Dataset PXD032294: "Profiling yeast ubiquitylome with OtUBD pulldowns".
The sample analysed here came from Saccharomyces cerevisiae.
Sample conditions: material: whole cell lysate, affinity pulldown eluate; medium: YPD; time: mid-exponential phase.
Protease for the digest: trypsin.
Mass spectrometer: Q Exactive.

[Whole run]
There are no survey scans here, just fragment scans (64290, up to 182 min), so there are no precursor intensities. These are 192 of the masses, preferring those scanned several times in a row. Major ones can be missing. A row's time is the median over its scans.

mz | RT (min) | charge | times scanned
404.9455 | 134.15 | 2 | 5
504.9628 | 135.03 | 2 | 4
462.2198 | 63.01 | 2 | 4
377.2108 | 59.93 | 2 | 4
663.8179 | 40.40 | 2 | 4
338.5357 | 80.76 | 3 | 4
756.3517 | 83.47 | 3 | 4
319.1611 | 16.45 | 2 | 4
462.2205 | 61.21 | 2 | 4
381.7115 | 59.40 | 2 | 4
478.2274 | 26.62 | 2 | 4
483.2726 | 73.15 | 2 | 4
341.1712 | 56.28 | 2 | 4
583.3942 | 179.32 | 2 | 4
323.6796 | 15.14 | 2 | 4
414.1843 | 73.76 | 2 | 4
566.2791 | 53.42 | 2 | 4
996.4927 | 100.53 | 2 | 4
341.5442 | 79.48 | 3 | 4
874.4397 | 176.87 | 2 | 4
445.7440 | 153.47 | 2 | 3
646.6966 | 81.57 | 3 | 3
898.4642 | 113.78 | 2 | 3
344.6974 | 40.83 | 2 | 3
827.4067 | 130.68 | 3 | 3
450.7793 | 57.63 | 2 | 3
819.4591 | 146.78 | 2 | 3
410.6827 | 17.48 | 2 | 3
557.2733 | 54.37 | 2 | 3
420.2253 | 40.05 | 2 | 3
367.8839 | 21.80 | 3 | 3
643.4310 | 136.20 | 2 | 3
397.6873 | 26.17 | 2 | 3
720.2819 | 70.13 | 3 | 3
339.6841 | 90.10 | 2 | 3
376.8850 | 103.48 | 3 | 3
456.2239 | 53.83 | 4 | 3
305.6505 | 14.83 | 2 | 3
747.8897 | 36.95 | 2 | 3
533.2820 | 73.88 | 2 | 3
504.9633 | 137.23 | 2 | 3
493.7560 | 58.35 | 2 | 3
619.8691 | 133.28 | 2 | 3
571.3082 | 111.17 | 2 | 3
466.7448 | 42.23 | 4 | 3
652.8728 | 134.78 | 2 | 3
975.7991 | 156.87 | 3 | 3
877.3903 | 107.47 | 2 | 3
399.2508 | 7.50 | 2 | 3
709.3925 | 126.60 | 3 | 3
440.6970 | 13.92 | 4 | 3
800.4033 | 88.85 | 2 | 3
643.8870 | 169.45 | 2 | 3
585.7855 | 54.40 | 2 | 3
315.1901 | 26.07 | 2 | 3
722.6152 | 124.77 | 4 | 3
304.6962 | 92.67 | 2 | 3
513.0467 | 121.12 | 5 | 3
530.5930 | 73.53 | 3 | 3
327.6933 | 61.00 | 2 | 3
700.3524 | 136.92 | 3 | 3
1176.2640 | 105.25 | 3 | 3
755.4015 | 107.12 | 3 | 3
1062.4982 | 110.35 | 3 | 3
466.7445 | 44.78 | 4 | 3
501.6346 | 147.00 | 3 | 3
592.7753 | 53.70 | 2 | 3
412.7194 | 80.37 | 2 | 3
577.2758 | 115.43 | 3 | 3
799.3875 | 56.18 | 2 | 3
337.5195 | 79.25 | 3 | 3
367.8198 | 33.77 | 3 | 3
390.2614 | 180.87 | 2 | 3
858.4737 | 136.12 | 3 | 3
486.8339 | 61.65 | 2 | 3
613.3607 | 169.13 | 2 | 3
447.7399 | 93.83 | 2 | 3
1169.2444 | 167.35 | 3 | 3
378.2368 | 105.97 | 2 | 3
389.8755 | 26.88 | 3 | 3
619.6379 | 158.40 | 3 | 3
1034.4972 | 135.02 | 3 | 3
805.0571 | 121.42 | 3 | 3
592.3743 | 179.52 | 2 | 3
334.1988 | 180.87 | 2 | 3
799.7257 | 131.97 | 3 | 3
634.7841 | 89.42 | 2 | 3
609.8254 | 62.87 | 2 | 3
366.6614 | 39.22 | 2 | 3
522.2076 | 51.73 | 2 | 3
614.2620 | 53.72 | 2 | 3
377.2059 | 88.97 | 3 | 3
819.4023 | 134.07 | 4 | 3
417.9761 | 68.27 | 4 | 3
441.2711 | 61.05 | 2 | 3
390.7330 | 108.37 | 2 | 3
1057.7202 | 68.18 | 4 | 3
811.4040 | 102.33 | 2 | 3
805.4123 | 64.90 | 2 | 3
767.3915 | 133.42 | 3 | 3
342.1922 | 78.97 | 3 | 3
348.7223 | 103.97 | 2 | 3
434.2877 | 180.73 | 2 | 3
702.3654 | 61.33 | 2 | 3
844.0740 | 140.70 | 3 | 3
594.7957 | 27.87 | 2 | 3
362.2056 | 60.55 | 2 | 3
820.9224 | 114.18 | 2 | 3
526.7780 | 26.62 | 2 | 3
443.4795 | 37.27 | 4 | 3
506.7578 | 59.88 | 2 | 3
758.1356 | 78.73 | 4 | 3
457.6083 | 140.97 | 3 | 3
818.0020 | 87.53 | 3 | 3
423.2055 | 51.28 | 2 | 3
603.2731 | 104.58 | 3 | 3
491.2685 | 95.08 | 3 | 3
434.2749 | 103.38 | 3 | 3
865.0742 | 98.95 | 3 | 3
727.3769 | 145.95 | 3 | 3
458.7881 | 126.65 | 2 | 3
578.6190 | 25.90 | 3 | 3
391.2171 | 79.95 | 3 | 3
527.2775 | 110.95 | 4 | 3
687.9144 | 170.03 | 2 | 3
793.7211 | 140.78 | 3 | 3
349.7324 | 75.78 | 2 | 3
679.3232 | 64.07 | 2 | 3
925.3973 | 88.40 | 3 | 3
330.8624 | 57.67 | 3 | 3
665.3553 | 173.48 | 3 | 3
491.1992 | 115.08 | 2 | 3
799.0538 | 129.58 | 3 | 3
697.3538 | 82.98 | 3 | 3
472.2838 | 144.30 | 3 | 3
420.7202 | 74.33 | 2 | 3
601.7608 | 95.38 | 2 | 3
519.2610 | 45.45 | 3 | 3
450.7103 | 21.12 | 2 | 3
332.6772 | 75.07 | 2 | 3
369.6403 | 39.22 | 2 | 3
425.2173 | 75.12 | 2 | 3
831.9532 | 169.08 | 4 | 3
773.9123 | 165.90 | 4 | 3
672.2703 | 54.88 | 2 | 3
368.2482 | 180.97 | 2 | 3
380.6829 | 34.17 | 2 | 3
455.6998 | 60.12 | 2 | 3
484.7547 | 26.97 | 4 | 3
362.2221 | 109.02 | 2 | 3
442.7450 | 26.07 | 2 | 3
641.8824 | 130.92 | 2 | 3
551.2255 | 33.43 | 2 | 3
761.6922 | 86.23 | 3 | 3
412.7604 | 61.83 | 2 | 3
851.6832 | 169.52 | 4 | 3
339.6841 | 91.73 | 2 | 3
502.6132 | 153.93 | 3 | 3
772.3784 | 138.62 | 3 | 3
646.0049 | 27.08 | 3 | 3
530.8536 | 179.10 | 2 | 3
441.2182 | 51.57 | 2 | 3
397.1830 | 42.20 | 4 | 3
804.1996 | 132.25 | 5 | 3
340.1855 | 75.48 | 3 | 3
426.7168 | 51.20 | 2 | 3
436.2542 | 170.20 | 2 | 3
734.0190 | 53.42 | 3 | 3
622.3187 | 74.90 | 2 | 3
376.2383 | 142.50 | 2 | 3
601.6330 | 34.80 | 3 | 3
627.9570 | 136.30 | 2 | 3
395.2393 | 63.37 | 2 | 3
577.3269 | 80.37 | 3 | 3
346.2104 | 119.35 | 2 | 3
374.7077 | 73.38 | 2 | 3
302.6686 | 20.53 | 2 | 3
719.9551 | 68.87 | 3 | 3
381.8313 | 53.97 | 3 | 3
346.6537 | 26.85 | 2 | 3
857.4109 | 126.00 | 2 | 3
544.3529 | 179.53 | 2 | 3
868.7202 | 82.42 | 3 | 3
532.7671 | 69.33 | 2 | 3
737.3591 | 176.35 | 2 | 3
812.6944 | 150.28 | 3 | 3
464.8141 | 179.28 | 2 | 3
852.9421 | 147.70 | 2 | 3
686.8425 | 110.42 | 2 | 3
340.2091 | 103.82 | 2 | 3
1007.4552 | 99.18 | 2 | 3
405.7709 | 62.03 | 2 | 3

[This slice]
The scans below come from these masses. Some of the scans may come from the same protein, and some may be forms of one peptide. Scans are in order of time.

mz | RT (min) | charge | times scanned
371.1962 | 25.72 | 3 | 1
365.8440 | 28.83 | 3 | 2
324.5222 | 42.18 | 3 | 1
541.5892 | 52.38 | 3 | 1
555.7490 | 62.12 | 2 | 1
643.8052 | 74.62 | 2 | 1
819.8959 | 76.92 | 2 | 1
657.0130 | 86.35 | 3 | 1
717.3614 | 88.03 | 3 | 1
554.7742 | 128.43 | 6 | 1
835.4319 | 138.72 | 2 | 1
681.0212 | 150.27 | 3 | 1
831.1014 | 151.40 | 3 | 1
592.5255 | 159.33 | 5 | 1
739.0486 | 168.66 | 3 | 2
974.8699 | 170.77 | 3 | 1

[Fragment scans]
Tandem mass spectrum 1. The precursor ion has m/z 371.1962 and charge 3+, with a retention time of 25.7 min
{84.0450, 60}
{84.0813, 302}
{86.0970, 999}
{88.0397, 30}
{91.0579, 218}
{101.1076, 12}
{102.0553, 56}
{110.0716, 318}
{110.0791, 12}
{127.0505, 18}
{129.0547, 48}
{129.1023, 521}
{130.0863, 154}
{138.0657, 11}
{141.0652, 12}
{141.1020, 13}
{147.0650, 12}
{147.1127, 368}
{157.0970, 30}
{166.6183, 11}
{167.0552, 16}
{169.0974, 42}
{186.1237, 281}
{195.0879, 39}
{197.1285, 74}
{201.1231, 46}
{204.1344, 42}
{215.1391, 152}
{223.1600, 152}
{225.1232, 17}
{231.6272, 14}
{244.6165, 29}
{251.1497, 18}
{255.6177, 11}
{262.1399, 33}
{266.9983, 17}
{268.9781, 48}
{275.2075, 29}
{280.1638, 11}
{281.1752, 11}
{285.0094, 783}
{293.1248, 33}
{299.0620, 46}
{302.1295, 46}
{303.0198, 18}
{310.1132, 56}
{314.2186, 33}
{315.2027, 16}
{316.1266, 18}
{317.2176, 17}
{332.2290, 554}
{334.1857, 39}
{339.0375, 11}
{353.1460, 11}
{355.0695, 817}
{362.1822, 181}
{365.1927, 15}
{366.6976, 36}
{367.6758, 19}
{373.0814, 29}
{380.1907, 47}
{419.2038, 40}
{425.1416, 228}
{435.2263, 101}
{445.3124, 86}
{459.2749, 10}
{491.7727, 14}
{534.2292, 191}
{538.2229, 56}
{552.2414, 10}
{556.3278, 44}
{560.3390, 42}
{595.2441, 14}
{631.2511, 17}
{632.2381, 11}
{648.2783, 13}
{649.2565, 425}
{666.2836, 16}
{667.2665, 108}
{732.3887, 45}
Explained peaks:
Imm-E-18 84.0450
Imm-K-17 84.0813
Imm-L/I 86.0970
Imm-D 88.0397
Imm-K 101.1076
a1 102.0553
Imm-H 110.0716
y1-18 129.1023
y1-17 130.0863
y1 147.1127
y3^2 166.6183
internal GK 186.1237
internal HG 195.0879
a2 215.1391
y4^2 223.1600
b2-18 225.1232
internal LH 251.1497
y2 275.2075
internal HGD 310.1132
y3-18 314.2186
y3-17 315.2027
y3 332.2290
b3-18 362.1822
precursor-18^3 365.1927
y7^2 366.6976
b3 380.1907
b4-18 419.2038
internal HGDD 425.1416
y8^2 435.2263
y4 445.3124
y9^2 491.7727
b5-18 534.2292
b5 552.2414
y5 560.3390
b6-18 649.2565
b6 667.2665
y7 732.3887
Proposed peptides: {"ELHGDDIGKK": "almost certain"}

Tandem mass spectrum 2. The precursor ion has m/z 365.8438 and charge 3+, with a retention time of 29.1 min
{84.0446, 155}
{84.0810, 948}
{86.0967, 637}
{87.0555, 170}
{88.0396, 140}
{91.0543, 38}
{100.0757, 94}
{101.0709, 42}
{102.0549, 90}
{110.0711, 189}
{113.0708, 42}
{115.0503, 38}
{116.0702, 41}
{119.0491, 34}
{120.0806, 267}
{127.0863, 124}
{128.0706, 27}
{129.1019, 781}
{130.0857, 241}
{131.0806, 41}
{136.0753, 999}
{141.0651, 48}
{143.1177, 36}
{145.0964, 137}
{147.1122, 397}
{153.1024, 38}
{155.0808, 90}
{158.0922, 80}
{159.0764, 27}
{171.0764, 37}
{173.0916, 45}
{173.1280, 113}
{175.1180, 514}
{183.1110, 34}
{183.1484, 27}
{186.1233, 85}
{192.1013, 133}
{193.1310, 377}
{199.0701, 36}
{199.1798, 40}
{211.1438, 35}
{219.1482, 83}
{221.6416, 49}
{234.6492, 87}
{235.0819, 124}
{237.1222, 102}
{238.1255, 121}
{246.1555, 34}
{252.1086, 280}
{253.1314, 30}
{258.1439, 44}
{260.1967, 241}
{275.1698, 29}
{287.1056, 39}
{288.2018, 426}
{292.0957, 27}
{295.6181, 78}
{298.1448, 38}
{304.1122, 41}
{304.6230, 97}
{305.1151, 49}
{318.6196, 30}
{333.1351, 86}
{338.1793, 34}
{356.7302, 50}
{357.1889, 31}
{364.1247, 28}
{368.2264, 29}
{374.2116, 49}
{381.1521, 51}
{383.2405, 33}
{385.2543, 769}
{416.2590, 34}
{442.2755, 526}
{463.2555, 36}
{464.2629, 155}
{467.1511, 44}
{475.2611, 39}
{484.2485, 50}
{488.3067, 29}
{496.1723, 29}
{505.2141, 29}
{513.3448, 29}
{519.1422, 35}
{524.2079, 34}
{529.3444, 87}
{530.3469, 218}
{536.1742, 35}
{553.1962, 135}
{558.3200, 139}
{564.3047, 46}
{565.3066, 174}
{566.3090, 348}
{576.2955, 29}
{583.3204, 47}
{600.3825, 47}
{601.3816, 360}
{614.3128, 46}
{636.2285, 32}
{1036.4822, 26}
Explained peaks:
Imm-E-18 84.0446
Imm-L/I 86.0967
a1 87.0555
Imm-D 88.0396
Imm-E 102.0549
Imm-H 110.0711
y1-17 158.0922
y1 175.1180
y3^2 193.1310
y4^2 221.6416
b2-17 235.0819
b2 252.1086
y2 288.2018
b6-18^2 318.6196
b3-17 364.1247
y3-17 368.2264
b3 381.1521
y3 385.2543
y4 442.2755
b4 496.1723
b5-17 536.1742
b5 553.1962
y6-17 583.3204
b6-18 636.2285
Proposed peptides: {"NHEDGTGPLR": "almost certain"}

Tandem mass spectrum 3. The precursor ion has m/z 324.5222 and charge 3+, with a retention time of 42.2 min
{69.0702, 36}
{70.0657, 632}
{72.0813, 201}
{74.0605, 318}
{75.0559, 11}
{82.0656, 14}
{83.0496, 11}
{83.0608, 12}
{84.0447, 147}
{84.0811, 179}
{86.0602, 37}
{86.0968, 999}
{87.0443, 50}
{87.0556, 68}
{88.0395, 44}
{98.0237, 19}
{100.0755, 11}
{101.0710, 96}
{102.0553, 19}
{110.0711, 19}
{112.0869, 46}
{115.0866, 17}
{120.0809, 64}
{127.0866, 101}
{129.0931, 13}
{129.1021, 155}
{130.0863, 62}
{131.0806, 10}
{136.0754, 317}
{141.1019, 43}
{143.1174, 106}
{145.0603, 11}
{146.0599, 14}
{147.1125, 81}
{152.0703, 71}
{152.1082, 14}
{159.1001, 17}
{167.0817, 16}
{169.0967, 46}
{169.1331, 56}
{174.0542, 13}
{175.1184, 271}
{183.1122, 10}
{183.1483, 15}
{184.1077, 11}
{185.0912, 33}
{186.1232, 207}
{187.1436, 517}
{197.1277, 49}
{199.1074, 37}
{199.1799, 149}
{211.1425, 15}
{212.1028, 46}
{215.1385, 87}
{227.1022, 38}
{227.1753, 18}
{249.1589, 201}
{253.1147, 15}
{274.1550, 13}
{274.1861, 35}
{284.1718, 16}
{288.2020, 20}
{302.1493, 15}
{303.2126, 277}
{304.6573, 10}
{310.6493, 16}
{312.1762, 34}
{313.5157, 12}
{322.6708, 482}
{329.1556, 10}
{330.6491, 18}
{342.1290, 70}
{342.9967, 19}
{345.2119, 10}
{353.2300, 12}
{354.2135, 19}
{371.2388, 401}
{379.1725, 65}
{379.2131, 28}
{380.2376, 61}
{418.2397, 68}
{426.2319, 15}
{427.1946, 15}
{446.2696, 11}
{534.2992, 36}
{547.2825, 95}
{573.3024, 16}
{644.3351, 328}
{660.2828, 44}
Explained peaks:
Imm-P 70.0657
a1 74.0605
Imm-E-18 84.0447
Imm-K-17 84.0811
Imm-L/I 86.0968
Imm-D 88.0395
Imm-E 102.0553
Imm-R-17 112.0869
y2^2 152.1082
y1 175.1184
internal IP-28 183.1483
a2 187.1436
b2-18 197.1277
internal PE-28 199.1074
internal LI-28 199.1799
internal IP 211.1425
b2 215.1385
internal PE 227.1022
internal LI 227.1753
y2 303.2126
y5^2 322.6708
internal PED 342.1290
y6^2 379.2131
y3 418.2397
y4 547.2825
y5 644.3351
Proposed peptides: {"TLIPEDKR": "almost certain"}

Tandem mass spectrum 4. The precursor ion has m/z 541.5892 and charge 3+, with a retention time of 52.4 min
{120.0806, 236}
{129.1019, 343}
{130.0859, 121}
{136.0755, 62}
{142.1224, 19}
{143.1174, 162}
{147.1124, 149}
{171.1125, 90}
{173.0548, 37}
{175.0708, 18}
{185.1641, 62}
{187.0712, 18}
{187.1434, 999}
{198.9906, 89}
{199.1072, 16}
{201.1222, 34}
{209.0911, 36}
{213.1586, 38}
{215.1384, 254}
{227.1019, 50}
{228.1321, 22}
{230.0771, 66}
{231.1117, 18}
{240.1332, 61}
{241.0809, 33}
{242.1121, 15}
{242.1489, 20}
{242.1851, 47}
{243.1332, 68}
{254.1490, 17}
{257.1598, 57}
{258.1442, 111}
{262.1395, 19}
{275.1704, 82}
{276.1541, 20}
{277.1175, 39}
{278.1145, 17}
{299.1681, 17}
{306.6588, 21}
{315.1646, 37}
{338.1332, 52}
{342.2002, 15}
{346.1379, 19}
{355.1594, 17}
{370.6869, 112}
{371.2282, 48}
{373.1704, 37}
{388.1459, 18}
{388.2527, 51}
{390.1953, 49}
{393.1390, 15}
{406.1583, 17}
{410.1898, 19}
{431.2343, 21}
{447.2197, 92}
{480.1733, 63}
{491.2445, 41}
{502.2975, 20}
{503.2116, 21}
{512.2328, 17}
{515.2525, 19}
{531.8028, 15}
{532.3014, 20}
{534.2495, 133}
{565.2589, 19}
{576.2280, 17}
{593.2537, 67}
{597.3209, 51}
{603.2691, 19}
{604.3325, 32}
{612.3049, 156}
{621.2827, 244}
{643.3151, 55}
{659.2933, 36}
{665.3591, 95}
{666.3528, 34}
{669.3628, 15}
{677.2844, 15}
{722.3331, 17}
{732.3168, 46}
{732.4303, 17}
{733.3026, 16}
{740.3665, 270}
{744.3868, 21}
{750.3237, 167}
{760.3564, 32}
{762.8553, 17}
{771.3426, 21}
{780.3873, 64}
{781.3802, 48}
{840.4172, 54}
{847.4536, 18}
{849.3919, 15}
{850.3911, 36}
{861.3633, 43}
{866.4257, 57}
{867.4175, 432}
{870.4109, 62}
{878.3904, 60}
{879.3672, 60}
Explained peaks:
Imm-F 120.0806
y1-18 129.1019
y1-17 130.0859
y1 147.1124
b2 242.1851
y2-18 258.1442
y2 276.1541
b5^2 299.1681
b3 371.2282
y3-17 373.1704
internal SGNE 388.1459
y3 390.1953
internal EFE 406.1583
y4 447.2197
internal EPEF 503.2116
y5 534.2495
b5 597.3209
y6-18 603.2691
y6 621.2827
y7-18 732.3168
y7-17 733.3026
b6 744.3868
y7 750.3237
y8-18 861.3633
y8 879.3672
Proposed peptides: {"LKEPEFEESSGNEK": "almost certain"}

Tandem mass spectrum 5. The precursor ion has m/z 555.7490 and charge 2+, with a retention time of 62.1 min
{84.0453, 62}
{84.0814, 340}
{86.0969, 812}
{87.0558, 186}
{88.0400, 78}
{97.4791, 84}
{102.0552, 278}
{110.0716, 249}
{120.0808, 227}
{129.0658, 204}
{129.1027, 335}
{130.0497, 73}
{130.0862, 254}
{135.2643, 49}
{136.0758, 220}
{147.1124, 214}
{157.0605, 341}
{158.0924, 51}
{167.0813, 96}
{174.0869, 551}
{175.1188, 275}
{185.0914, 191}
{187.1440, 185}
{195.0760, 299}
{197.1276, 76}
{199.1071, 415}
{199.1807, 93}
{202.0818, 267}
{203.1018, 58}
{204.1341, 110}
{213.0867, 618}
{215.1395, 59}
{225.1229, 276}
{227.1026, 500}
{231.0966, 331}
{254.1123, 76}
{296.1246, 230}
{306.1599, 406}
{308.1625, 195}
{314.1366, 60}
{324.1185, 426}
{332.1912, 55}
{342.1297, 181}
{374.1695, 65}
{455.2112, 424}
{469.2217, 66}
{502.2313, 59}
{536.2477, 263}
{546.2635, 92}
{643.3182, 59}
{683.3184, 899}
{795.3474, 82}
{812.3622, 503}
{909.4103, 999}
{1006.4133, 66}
Explained peaks:
Imm-E-18 84.0453
a1 87.0558
Imm-E 102.0552
Imm-F 120.0808
y1-17 158.0924
a2 174.0869
y1 175.1188
b2 202.0818
internal SPE-18 296.1246
y2 306.1599
internal SPE 314.1366
internal PEF 374.1695
y7^2 455.2112
y4 536.2477
y5 683.3184
y6 812.3622
y7 909.4103
Proposed peptides: {"NSPEFTEMR": "almost certain"}

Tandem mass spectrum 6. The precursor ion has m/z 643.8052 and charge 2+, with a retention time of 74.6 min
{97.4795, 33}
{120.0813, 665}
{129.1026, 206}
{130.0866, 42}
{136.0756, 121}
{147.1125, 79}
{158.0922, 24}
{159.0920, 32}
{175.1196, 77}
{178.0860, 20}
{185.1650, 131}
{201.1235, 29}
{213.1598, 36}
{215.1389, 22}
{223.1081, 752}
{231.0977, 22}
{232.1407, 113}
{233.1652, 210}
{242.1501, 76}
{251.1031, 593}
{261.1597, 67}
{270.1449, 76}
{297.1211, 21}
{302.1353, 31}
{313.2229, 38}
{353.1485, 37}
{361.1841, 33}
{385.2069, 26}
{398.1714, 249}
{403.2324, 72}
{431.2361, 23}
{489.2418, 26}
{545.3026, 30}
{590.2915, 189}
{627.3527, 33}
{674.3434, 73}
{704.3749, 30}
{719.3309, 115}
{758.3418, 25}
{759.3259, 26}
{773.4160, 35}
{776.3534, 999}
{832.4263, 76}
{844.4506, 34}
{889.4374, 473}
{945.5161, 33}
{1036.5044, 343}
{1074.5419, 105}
Explained peaks:
Imm-F 120.0813
Imm-Y 136.0756
y1-17 158.0922
y1 175.1196
a2 223.1081
internal ET 231.0977
y2 232.1407
internal FL-28 233.1652
b2 251.1031
internal FL 261.1597
y3 361.1841
b3 398.1714
y4 489.2418
y5 590.2915
y6 719.3309
y7-18 758.3418
y7-17 759.3259
y7 776.3534
y8 889.4374
y9 1036.5044
Proposed peptides: {"SYFLGETQEGR": "almost certain"}

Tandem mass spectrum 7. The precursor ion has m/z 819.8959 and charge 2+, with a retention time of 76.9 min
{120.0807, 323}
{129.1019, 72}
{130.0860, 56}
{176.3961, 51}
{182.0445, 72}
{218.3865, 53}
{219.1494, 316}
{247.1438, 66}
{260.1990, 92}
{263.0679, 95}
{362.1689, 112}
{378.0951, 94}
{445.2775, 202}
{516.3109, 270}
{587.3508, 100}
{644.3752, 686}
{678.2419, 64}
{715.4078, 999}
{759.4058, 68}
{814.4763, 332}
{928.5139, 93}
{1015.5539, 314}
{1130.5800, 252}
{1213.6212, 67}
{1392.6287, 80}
Explained peaks:
Imm-F 120.0807
y1-18 129.1019
y1-17 130.0860
a2 219.1494
b2 247.1438
y2 260.1990
internal DM(ox) 263.0679
b3 362.1689
internal DM(ox)D 378.0951
y4 445.2775
y5 516.3109
y6 587.3508
y7 644.3752
y8 715.4078
y9 814.4763
y10 928.5139
y11 1015.5539
y12 1130.5800
y13-64 1213.6212
y14 1392.6287
Proposed peptides: {"VFDM(ox)DSNVAGAAGQIK": "almost certain"}

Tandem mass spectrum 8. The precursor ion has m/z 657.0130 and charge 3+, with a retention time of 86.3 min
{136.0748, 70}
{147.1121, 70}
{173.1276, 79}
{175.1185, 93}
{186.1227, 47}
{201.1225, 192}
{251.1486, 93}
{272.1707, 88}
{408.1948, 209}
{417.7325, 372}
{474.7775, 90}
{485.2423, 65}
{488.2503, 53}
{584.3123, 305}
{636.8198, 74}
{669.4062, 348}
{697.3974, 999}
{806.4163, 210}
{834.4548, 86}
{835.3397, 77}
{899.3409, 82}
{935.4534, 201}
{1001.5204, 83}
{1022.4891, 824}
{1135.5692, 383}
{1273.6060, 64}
Explained peaks:
Imm-Y 136.0748
internal LS-28 173.1276
y1 175.1185
internal LS 201.1225
internal IH 251.1486
y2 272.1707
b8^2 417.7325
b5 485.2423
internal NLYP 488.2503
b6 584.3123
y11^2 636.8198
a7 669.4062
b7 697.3974
y7 806.4163
b8 834.4548
y8 935.4534
y9 1022.4891
y10 1135.5692
Proposed peptides: {"RAGEAVIHLSEGSNLYPR": "almost certain"}

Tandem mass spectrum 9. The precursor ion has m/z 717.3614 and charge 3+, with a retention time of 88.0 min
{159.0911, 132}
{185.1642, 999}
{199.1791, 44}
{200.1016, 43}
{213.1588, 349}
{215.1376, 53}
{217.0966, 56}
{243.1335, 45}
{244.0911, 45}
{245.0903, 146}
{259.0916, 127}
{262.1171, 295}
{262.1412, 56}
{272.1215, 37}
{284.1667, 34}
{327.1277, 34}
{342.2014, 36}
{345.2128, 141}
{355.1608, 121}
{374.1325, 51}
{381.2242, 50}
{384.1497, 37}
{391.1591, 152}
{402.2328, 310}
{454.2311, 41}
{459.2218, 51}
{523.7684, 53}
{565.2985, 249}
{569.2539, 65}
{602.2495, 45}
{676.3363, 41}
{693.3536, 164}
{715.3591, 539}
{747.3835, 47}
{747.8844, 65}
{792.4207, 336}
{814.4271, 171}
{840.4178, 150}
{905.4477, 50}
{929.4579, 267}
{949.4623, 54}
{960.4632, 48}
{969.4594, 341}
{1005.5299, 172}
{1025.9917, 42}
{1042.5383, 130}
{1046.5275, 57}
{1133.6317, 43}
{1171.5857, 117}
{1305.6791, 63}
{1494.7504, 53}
Explained peaks:
Imm-W 159.0911
a2 185.1642
b2 213.1588
internal IE-28 215.1376
internal IE 243.1335
internal EE 259.0916
b3 342.2014
y3 345.2128
y4 402.2328
y5 565.2985
y6 693.3536
y14^2 747.3835
y14^2 M+1 747.8844
y7 792.4207
y15^2 840.4178
y17-18^2 960.4632
y17^2 969.4594
y9 1005.5299
y18^2 1025.9917
y10 1133.6317
y12 1305.6791
Proposed peptides: {"VIEEWSTGDKNVVQYGPTK": "almost certain"}
Probable co-eluting peptide: FNELDVPEQVDK (2+), giving b2 262.1171, b3 391.1591, y6 715.3591, y7 814.4271, y8 929.4579, y9 1042.5383, y10 1171.5857

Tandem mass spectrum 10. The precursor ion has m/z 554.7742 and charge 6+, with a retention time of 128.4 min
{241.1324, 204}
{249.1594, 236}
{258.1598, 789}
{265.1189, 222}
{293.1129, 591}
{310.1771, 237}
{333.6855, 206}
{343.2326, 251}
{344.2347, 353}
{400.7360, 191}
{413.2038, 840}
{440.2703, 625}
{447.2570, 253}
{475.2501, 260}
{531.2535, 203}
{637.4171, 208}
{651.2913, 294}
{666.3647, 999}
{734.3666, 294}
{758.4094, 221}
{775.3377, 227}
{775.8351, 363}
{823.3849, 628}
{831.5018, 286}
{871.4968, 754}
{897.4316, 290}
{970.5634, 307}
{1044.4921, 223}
Explained peaks:
y5^2 333.6855
b8^2 400.7360
y3 440.2703
internal PGGTFA 531.2535
y10^2 651.2913
y5 666.3647
y13^2 823.3849
b9 871.4968
b10 970.5634
Proposed peptides: {"VLKPGGTFAVYEWVMTDKYDENNPEHRK": "highly likely"}

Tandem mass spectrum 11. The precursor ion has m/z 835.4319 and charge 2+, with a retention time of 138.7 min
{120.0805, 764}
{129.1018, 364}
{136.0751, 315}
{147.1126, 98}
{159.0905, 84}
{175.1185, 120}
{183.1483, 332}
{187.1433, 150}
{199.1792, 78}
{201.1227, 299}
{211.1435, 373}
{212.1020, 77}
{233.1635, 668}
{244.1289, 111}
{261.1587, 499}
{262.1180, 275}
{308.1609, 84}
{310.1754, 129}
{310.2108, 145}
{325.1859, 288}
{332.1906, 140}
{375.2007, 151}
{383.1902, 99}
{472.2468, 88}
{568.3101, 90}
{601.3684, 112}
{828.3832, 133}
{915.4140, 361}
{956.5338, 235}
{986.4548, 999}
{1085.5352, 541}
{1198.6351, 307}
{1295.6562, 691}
Explained peaks:
Imm-F 120.0805
y1-18 129.1018
Imm-Y 136.0751
y1 147.1126
internal PL-28 183.1483
internal PL 211.1435
internal NP 212.1020
a2 233.1635
b2 261.1587
internal FN 262.1180
y2 310.1754
internal PLV 310.2108
internal NPL 325.1859
b3 375.2007
b4 472.2468
b5-17 568.3101
y6 828.3832
y7 915.4140
y8 986.4548
y9 1085.5352
y11 1295.6562
Proposed peptides: {"LFNPLVASQNFEYK": "almost certain"}

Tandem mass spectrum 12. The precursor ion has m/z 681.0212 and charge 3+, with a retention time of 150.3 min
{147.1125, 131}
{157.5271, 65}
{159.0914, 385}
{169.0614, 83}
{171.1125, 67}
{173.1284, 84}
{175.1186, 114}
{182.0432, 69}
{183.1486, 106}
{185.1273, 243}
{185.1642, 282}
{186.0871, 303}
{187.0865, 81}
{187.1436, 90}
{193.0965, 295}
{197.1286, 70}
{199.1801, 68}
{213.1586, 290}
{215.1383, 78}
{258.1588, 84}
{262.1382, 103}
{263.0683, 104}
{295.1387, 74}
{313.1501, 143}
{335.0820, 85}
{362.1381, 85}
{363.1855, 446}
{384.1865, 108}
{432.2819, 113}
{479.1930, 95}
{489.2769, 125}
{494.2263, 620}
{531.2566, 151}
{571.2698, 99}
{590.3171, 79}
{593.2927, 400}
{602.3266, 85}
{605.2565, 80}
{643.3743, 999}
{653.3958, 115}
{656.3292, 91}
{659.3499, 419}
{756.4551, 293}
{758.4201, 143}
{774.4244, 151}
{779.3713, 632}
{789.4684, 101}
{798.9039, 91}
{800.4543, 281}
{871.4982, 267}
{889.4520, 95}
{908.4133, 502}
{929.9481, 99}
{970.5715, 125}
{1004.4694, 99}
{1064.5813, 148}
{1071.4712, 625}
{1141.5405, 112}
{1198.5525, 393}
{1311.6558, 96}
Explained peaks:
y1 147.1125
Imm-W 159.0914
internal AV 171.1125
a2 185.1642
b2 213.1586
y2 262.1382
internal PGGT 313.1501
y3 363.1855
internal YEW 479.1930
y4 494.2263
internal PGGTFA 531.2566
y5 593.2927
b7 653.3958
y6 779.3713
b8 800.4543
b9 871.4982
y7 908.4133
b10 970.5715
y8 1071.4712
Proposed peptides: {"VLKPGGTFAVYEWVMTDK": "almost certain"}

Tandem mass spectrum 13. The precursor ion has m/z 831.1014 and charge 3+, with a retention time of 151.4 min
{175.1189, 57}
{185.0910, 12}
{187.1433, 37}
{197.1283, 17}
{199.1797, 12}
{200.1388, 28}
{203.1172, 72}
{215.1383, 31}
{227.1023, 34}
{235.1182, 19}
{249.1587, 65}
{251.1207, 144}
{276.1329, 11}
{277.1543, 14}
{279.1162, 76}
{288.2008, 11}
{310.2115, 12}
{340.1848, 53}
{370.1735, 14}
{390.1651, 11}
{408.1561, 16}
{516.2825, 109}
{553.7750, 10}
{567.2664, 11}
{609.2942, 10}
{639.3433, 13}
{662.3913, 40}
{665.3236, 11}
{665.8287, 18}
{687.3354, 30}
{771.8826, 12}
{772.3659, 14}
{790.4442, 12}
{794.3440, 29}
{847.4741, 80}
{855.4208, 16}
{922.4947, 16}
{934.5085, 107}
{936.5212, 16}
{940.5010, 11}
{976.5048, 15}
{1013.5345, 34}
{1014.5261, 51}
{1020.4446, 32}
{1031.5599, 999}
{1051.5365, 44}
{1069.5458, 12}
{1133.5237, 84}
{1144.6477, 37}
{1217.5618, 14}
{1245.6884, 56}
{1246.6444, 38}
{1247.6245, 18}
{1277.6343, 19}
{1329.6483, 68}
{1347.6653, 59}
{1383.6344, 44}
Explained peaks:
y1 175.1189
internal PS 185.0910
internal IT-28 187.1433
internal IT-18 197.1283
internal IT 215.1383
internal PE 227.1023
a2 251.1207
internal QF 276.1329
b2 279.1162
y2 288.2008
internal PEL 340.1848
b3 408.1561
y9^2 516.2825
b10^2 567.2664
y5 662.3913
b12-18^2 665.3236
b12-17^2 665.8287
y6 790.4442
b7 794.3440
y7 847.4741
y8 934.5085
y9-18 1013.5345
y9-17 1014.5261
b9 1020.4446
y9 1031.5599
b10 1133.5237
y10 1144.6477
y11 1245.6884
b12-18 1329.6483
b12 1347.6653
Proposed peptides: {"FMESGNKPELITIPSGQFNLLR": "almost certain"}

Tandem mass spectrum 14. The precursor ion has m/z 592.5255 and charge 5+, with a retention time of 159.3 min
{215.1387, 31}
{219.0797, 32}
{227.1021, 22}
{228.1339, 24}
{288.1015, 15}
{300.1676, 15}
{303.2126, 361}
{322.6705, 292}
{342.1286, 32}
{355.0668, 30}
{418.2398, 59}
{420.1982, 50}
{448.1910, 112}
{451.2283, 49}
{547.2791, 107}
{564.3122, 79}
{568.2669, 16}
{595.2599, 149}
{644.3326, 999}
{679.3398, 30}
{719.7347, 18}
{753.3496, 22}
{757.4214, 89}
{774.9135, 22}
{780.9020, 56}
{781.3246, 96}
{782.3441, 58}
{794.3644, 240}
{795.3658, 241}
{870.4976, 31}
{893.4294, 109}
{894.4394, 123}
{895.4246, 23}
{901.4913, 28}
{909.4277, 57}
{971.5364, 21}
Against scan 3, the neutral mass is about 1987.05 Da heavier. The peaks in common include scan 3's y2, y3, y4, y5 and y5^2.
Explained peaks:
internal TL 215.1387
internal PE 227.1021
internal LN 228.1339
internal LW 300.1676
y2 303.2126
y5^2 322.6705
internal PED 342.1286
y3 418.2398
a4 420.1982
b4 448.1910
y4 547.2791
b5 595.2599
y5 644.3326
y6 757.4214
b13^2 780.9020
y7 870.4976
b15^2 901.4913
b7 909.4277
y8 971.5364
Proposed peptides: {"(pyro)-QQAHFWKPVLNLDKLWTLIPEDKR": "almost certain"}

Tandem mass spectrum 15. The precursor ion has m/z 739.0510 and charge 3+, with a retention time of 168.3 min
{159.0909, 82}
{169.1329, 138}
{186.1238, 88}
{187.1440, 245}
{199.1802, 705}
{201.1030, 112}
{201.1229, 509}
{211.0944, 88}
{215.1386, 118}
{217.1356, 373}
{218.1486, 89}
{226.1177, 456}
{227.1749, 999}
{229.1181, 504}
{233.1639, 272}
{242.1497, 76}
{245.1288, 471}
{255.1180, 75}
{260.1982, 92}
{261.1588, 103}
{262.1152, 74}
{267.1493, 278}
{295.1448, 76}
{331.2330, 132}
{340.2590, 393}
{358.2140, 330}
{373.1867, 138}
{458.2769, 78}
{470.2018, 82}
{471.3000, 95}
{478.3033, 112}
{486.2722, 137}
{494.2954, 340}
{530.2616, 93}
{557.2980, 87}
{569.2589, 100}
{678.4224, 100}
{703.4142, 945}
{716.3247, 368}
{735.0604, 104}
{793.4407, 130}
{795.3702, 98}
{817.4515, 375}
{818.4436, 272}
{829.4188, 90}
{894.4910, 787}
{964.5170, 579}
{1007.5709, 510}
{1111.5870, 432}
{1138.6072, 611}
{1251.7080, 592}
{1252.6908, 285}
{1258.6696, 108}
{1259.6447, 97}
Explained peaks: no ion series assigned
Proposed peptides: not identified
Several fragments fit a peptide of similar m/z: VEANGPFIQFFFNPQFLAK (3+), giving y2 218.1486, b2 229.1181, y3 331.2330, y4 478.3033, y6 703.4142, y7 817.4515, y9 1111.5870, y10 1258.6696

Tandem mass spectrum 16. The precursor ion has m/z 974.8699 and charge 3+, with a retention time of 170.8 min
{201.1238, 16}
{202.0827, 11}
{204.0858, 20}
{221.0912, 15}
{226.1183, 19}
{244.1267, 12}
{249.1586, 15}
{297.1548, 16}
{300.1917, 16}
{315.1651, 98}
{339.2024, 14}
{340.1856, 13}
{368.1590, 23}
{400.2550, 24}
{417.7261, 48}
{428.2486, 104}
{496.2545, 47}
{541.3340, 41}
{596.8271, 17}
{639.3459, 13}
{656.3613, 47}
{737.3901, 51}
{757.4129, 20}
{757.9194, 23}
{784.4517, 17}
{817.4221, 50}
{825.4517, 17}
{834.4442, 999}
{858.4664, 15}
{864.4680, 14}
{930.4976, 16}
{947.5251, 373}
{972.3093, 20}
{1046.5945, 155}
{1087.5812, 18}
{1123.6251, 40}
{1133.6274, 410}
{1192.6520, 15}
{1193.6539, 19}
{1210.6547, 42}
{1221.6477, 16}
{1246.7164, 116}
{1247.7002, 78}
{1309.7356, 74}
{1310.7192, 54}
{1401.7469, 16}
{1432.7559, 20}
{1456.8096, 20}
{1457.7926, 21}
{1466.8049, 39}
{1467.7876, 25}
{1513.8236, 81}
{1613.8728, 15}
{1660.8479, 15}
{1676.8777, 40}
Explained peaks:
b2 201.1238
internal SN 202.0827
internal GY 221.0912
internal PGA 226.1183
internal DK 244.1267
b3-18 297.1548
internal ISV 300.1917
b3 315.1651
internal LPGA 339.2024
internal PLE 340.1856
internal FGY 368.1590
a4 400.2550
y8^2 417.7261
b4 428.2486
y4 496.2545
b5 541.3340
b11-18^2 596.8271
b6 656.3613
y7 737.3901
b14^2 757.4129
b14^2 M+1 757.9194
b7 784.4517
y8-17 817.4221
y8 834.4442
b8-17 864.4680
y9-17 930.4976
y9 947.5251
y10 1046.5945
b10 1123.6251
y11 1133.6274
b11-18 1192.6520
b11-17 1193.6539
b11 1210.6547
y12 1246.7164
b12 1309.7356
b13 1456.8096
y14 1466.8049
b14 1513.8236
y15 1613.8728
b15 1676.8777
Proposed peptides: {"ISNILDKPLESVFGYISVLPGALSAYR": "almost certain"}

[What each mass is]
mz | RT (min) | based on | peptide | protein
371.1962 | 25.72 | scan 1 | ELHGDDIGKK | ERG6
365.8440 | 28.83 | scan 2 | NHEDGTGPLR | CHS2
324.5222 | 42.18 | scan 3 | TLIPEDKR | RPL28
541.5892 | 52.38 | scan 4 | LKEPEFEESSGNEK | CHS2
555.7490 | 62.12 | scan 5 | NSPEFTEMR | CHS2
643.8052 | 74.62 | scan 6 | SYFLGETQEGR | CHS2
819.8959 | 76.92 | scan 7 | VFDM(ox)DSNVAGAAGQIK | CHS2
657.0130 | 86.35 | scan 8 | RAGEAVIHLSEGSNLYPR | CHS2
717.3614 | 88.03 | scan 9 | VIEEWSTGDKNVVQYGPTK | VID27
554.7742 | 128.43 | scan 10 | VLKPGGTFAVYEWVMTDKYDENNPEHRK | ERG6
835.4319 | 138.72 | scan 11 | LFNPLVASQNFEYK | CHS2
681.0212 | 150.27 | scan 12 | VLKPGGTFAVYEWVMTDK | ERG6
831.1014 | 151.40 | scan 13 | FMESGNKPELITIPSGQFNLLR | VID27
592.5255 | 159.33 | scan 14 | (pyro)-QQAHFWKPVLNLDKLWTLIPEDKR | RPL28
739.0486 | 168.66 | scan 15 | unlabelled | -
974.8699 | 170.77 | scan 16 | ISNILDKPLESVFGYISVLPGALSAYR | CHS2

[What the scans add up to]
- Scans 1, 10 and 12: 3 peptides of Sterol 24-C-methyltransferase ERG6 (ERG6, P25087). These scans cover residues 16-25 and 213-240 of its 383 residues.
- Scans 2, 4, 5, 6, 7, 8, 11 and 16: 8 peptides of Chitin synthase 2 (CHS2, P14180). These scans cover residues 103-120, 255-263, 457-472, 482-522, 528-548 and 849-862 of its 963 residues.
- Scans 3 and 14: 2 peptides of Large ribosomal subunit protein uL15 (RPL28, P02406). These scans cover residues 64-87 of its 149 residues.
- Scans 9 and 13: 2 peptides of Vacuolar import and degradation protein 27 (VID27, P40157). These scans cover residues 7-28 and 504-522 of its 782 residues.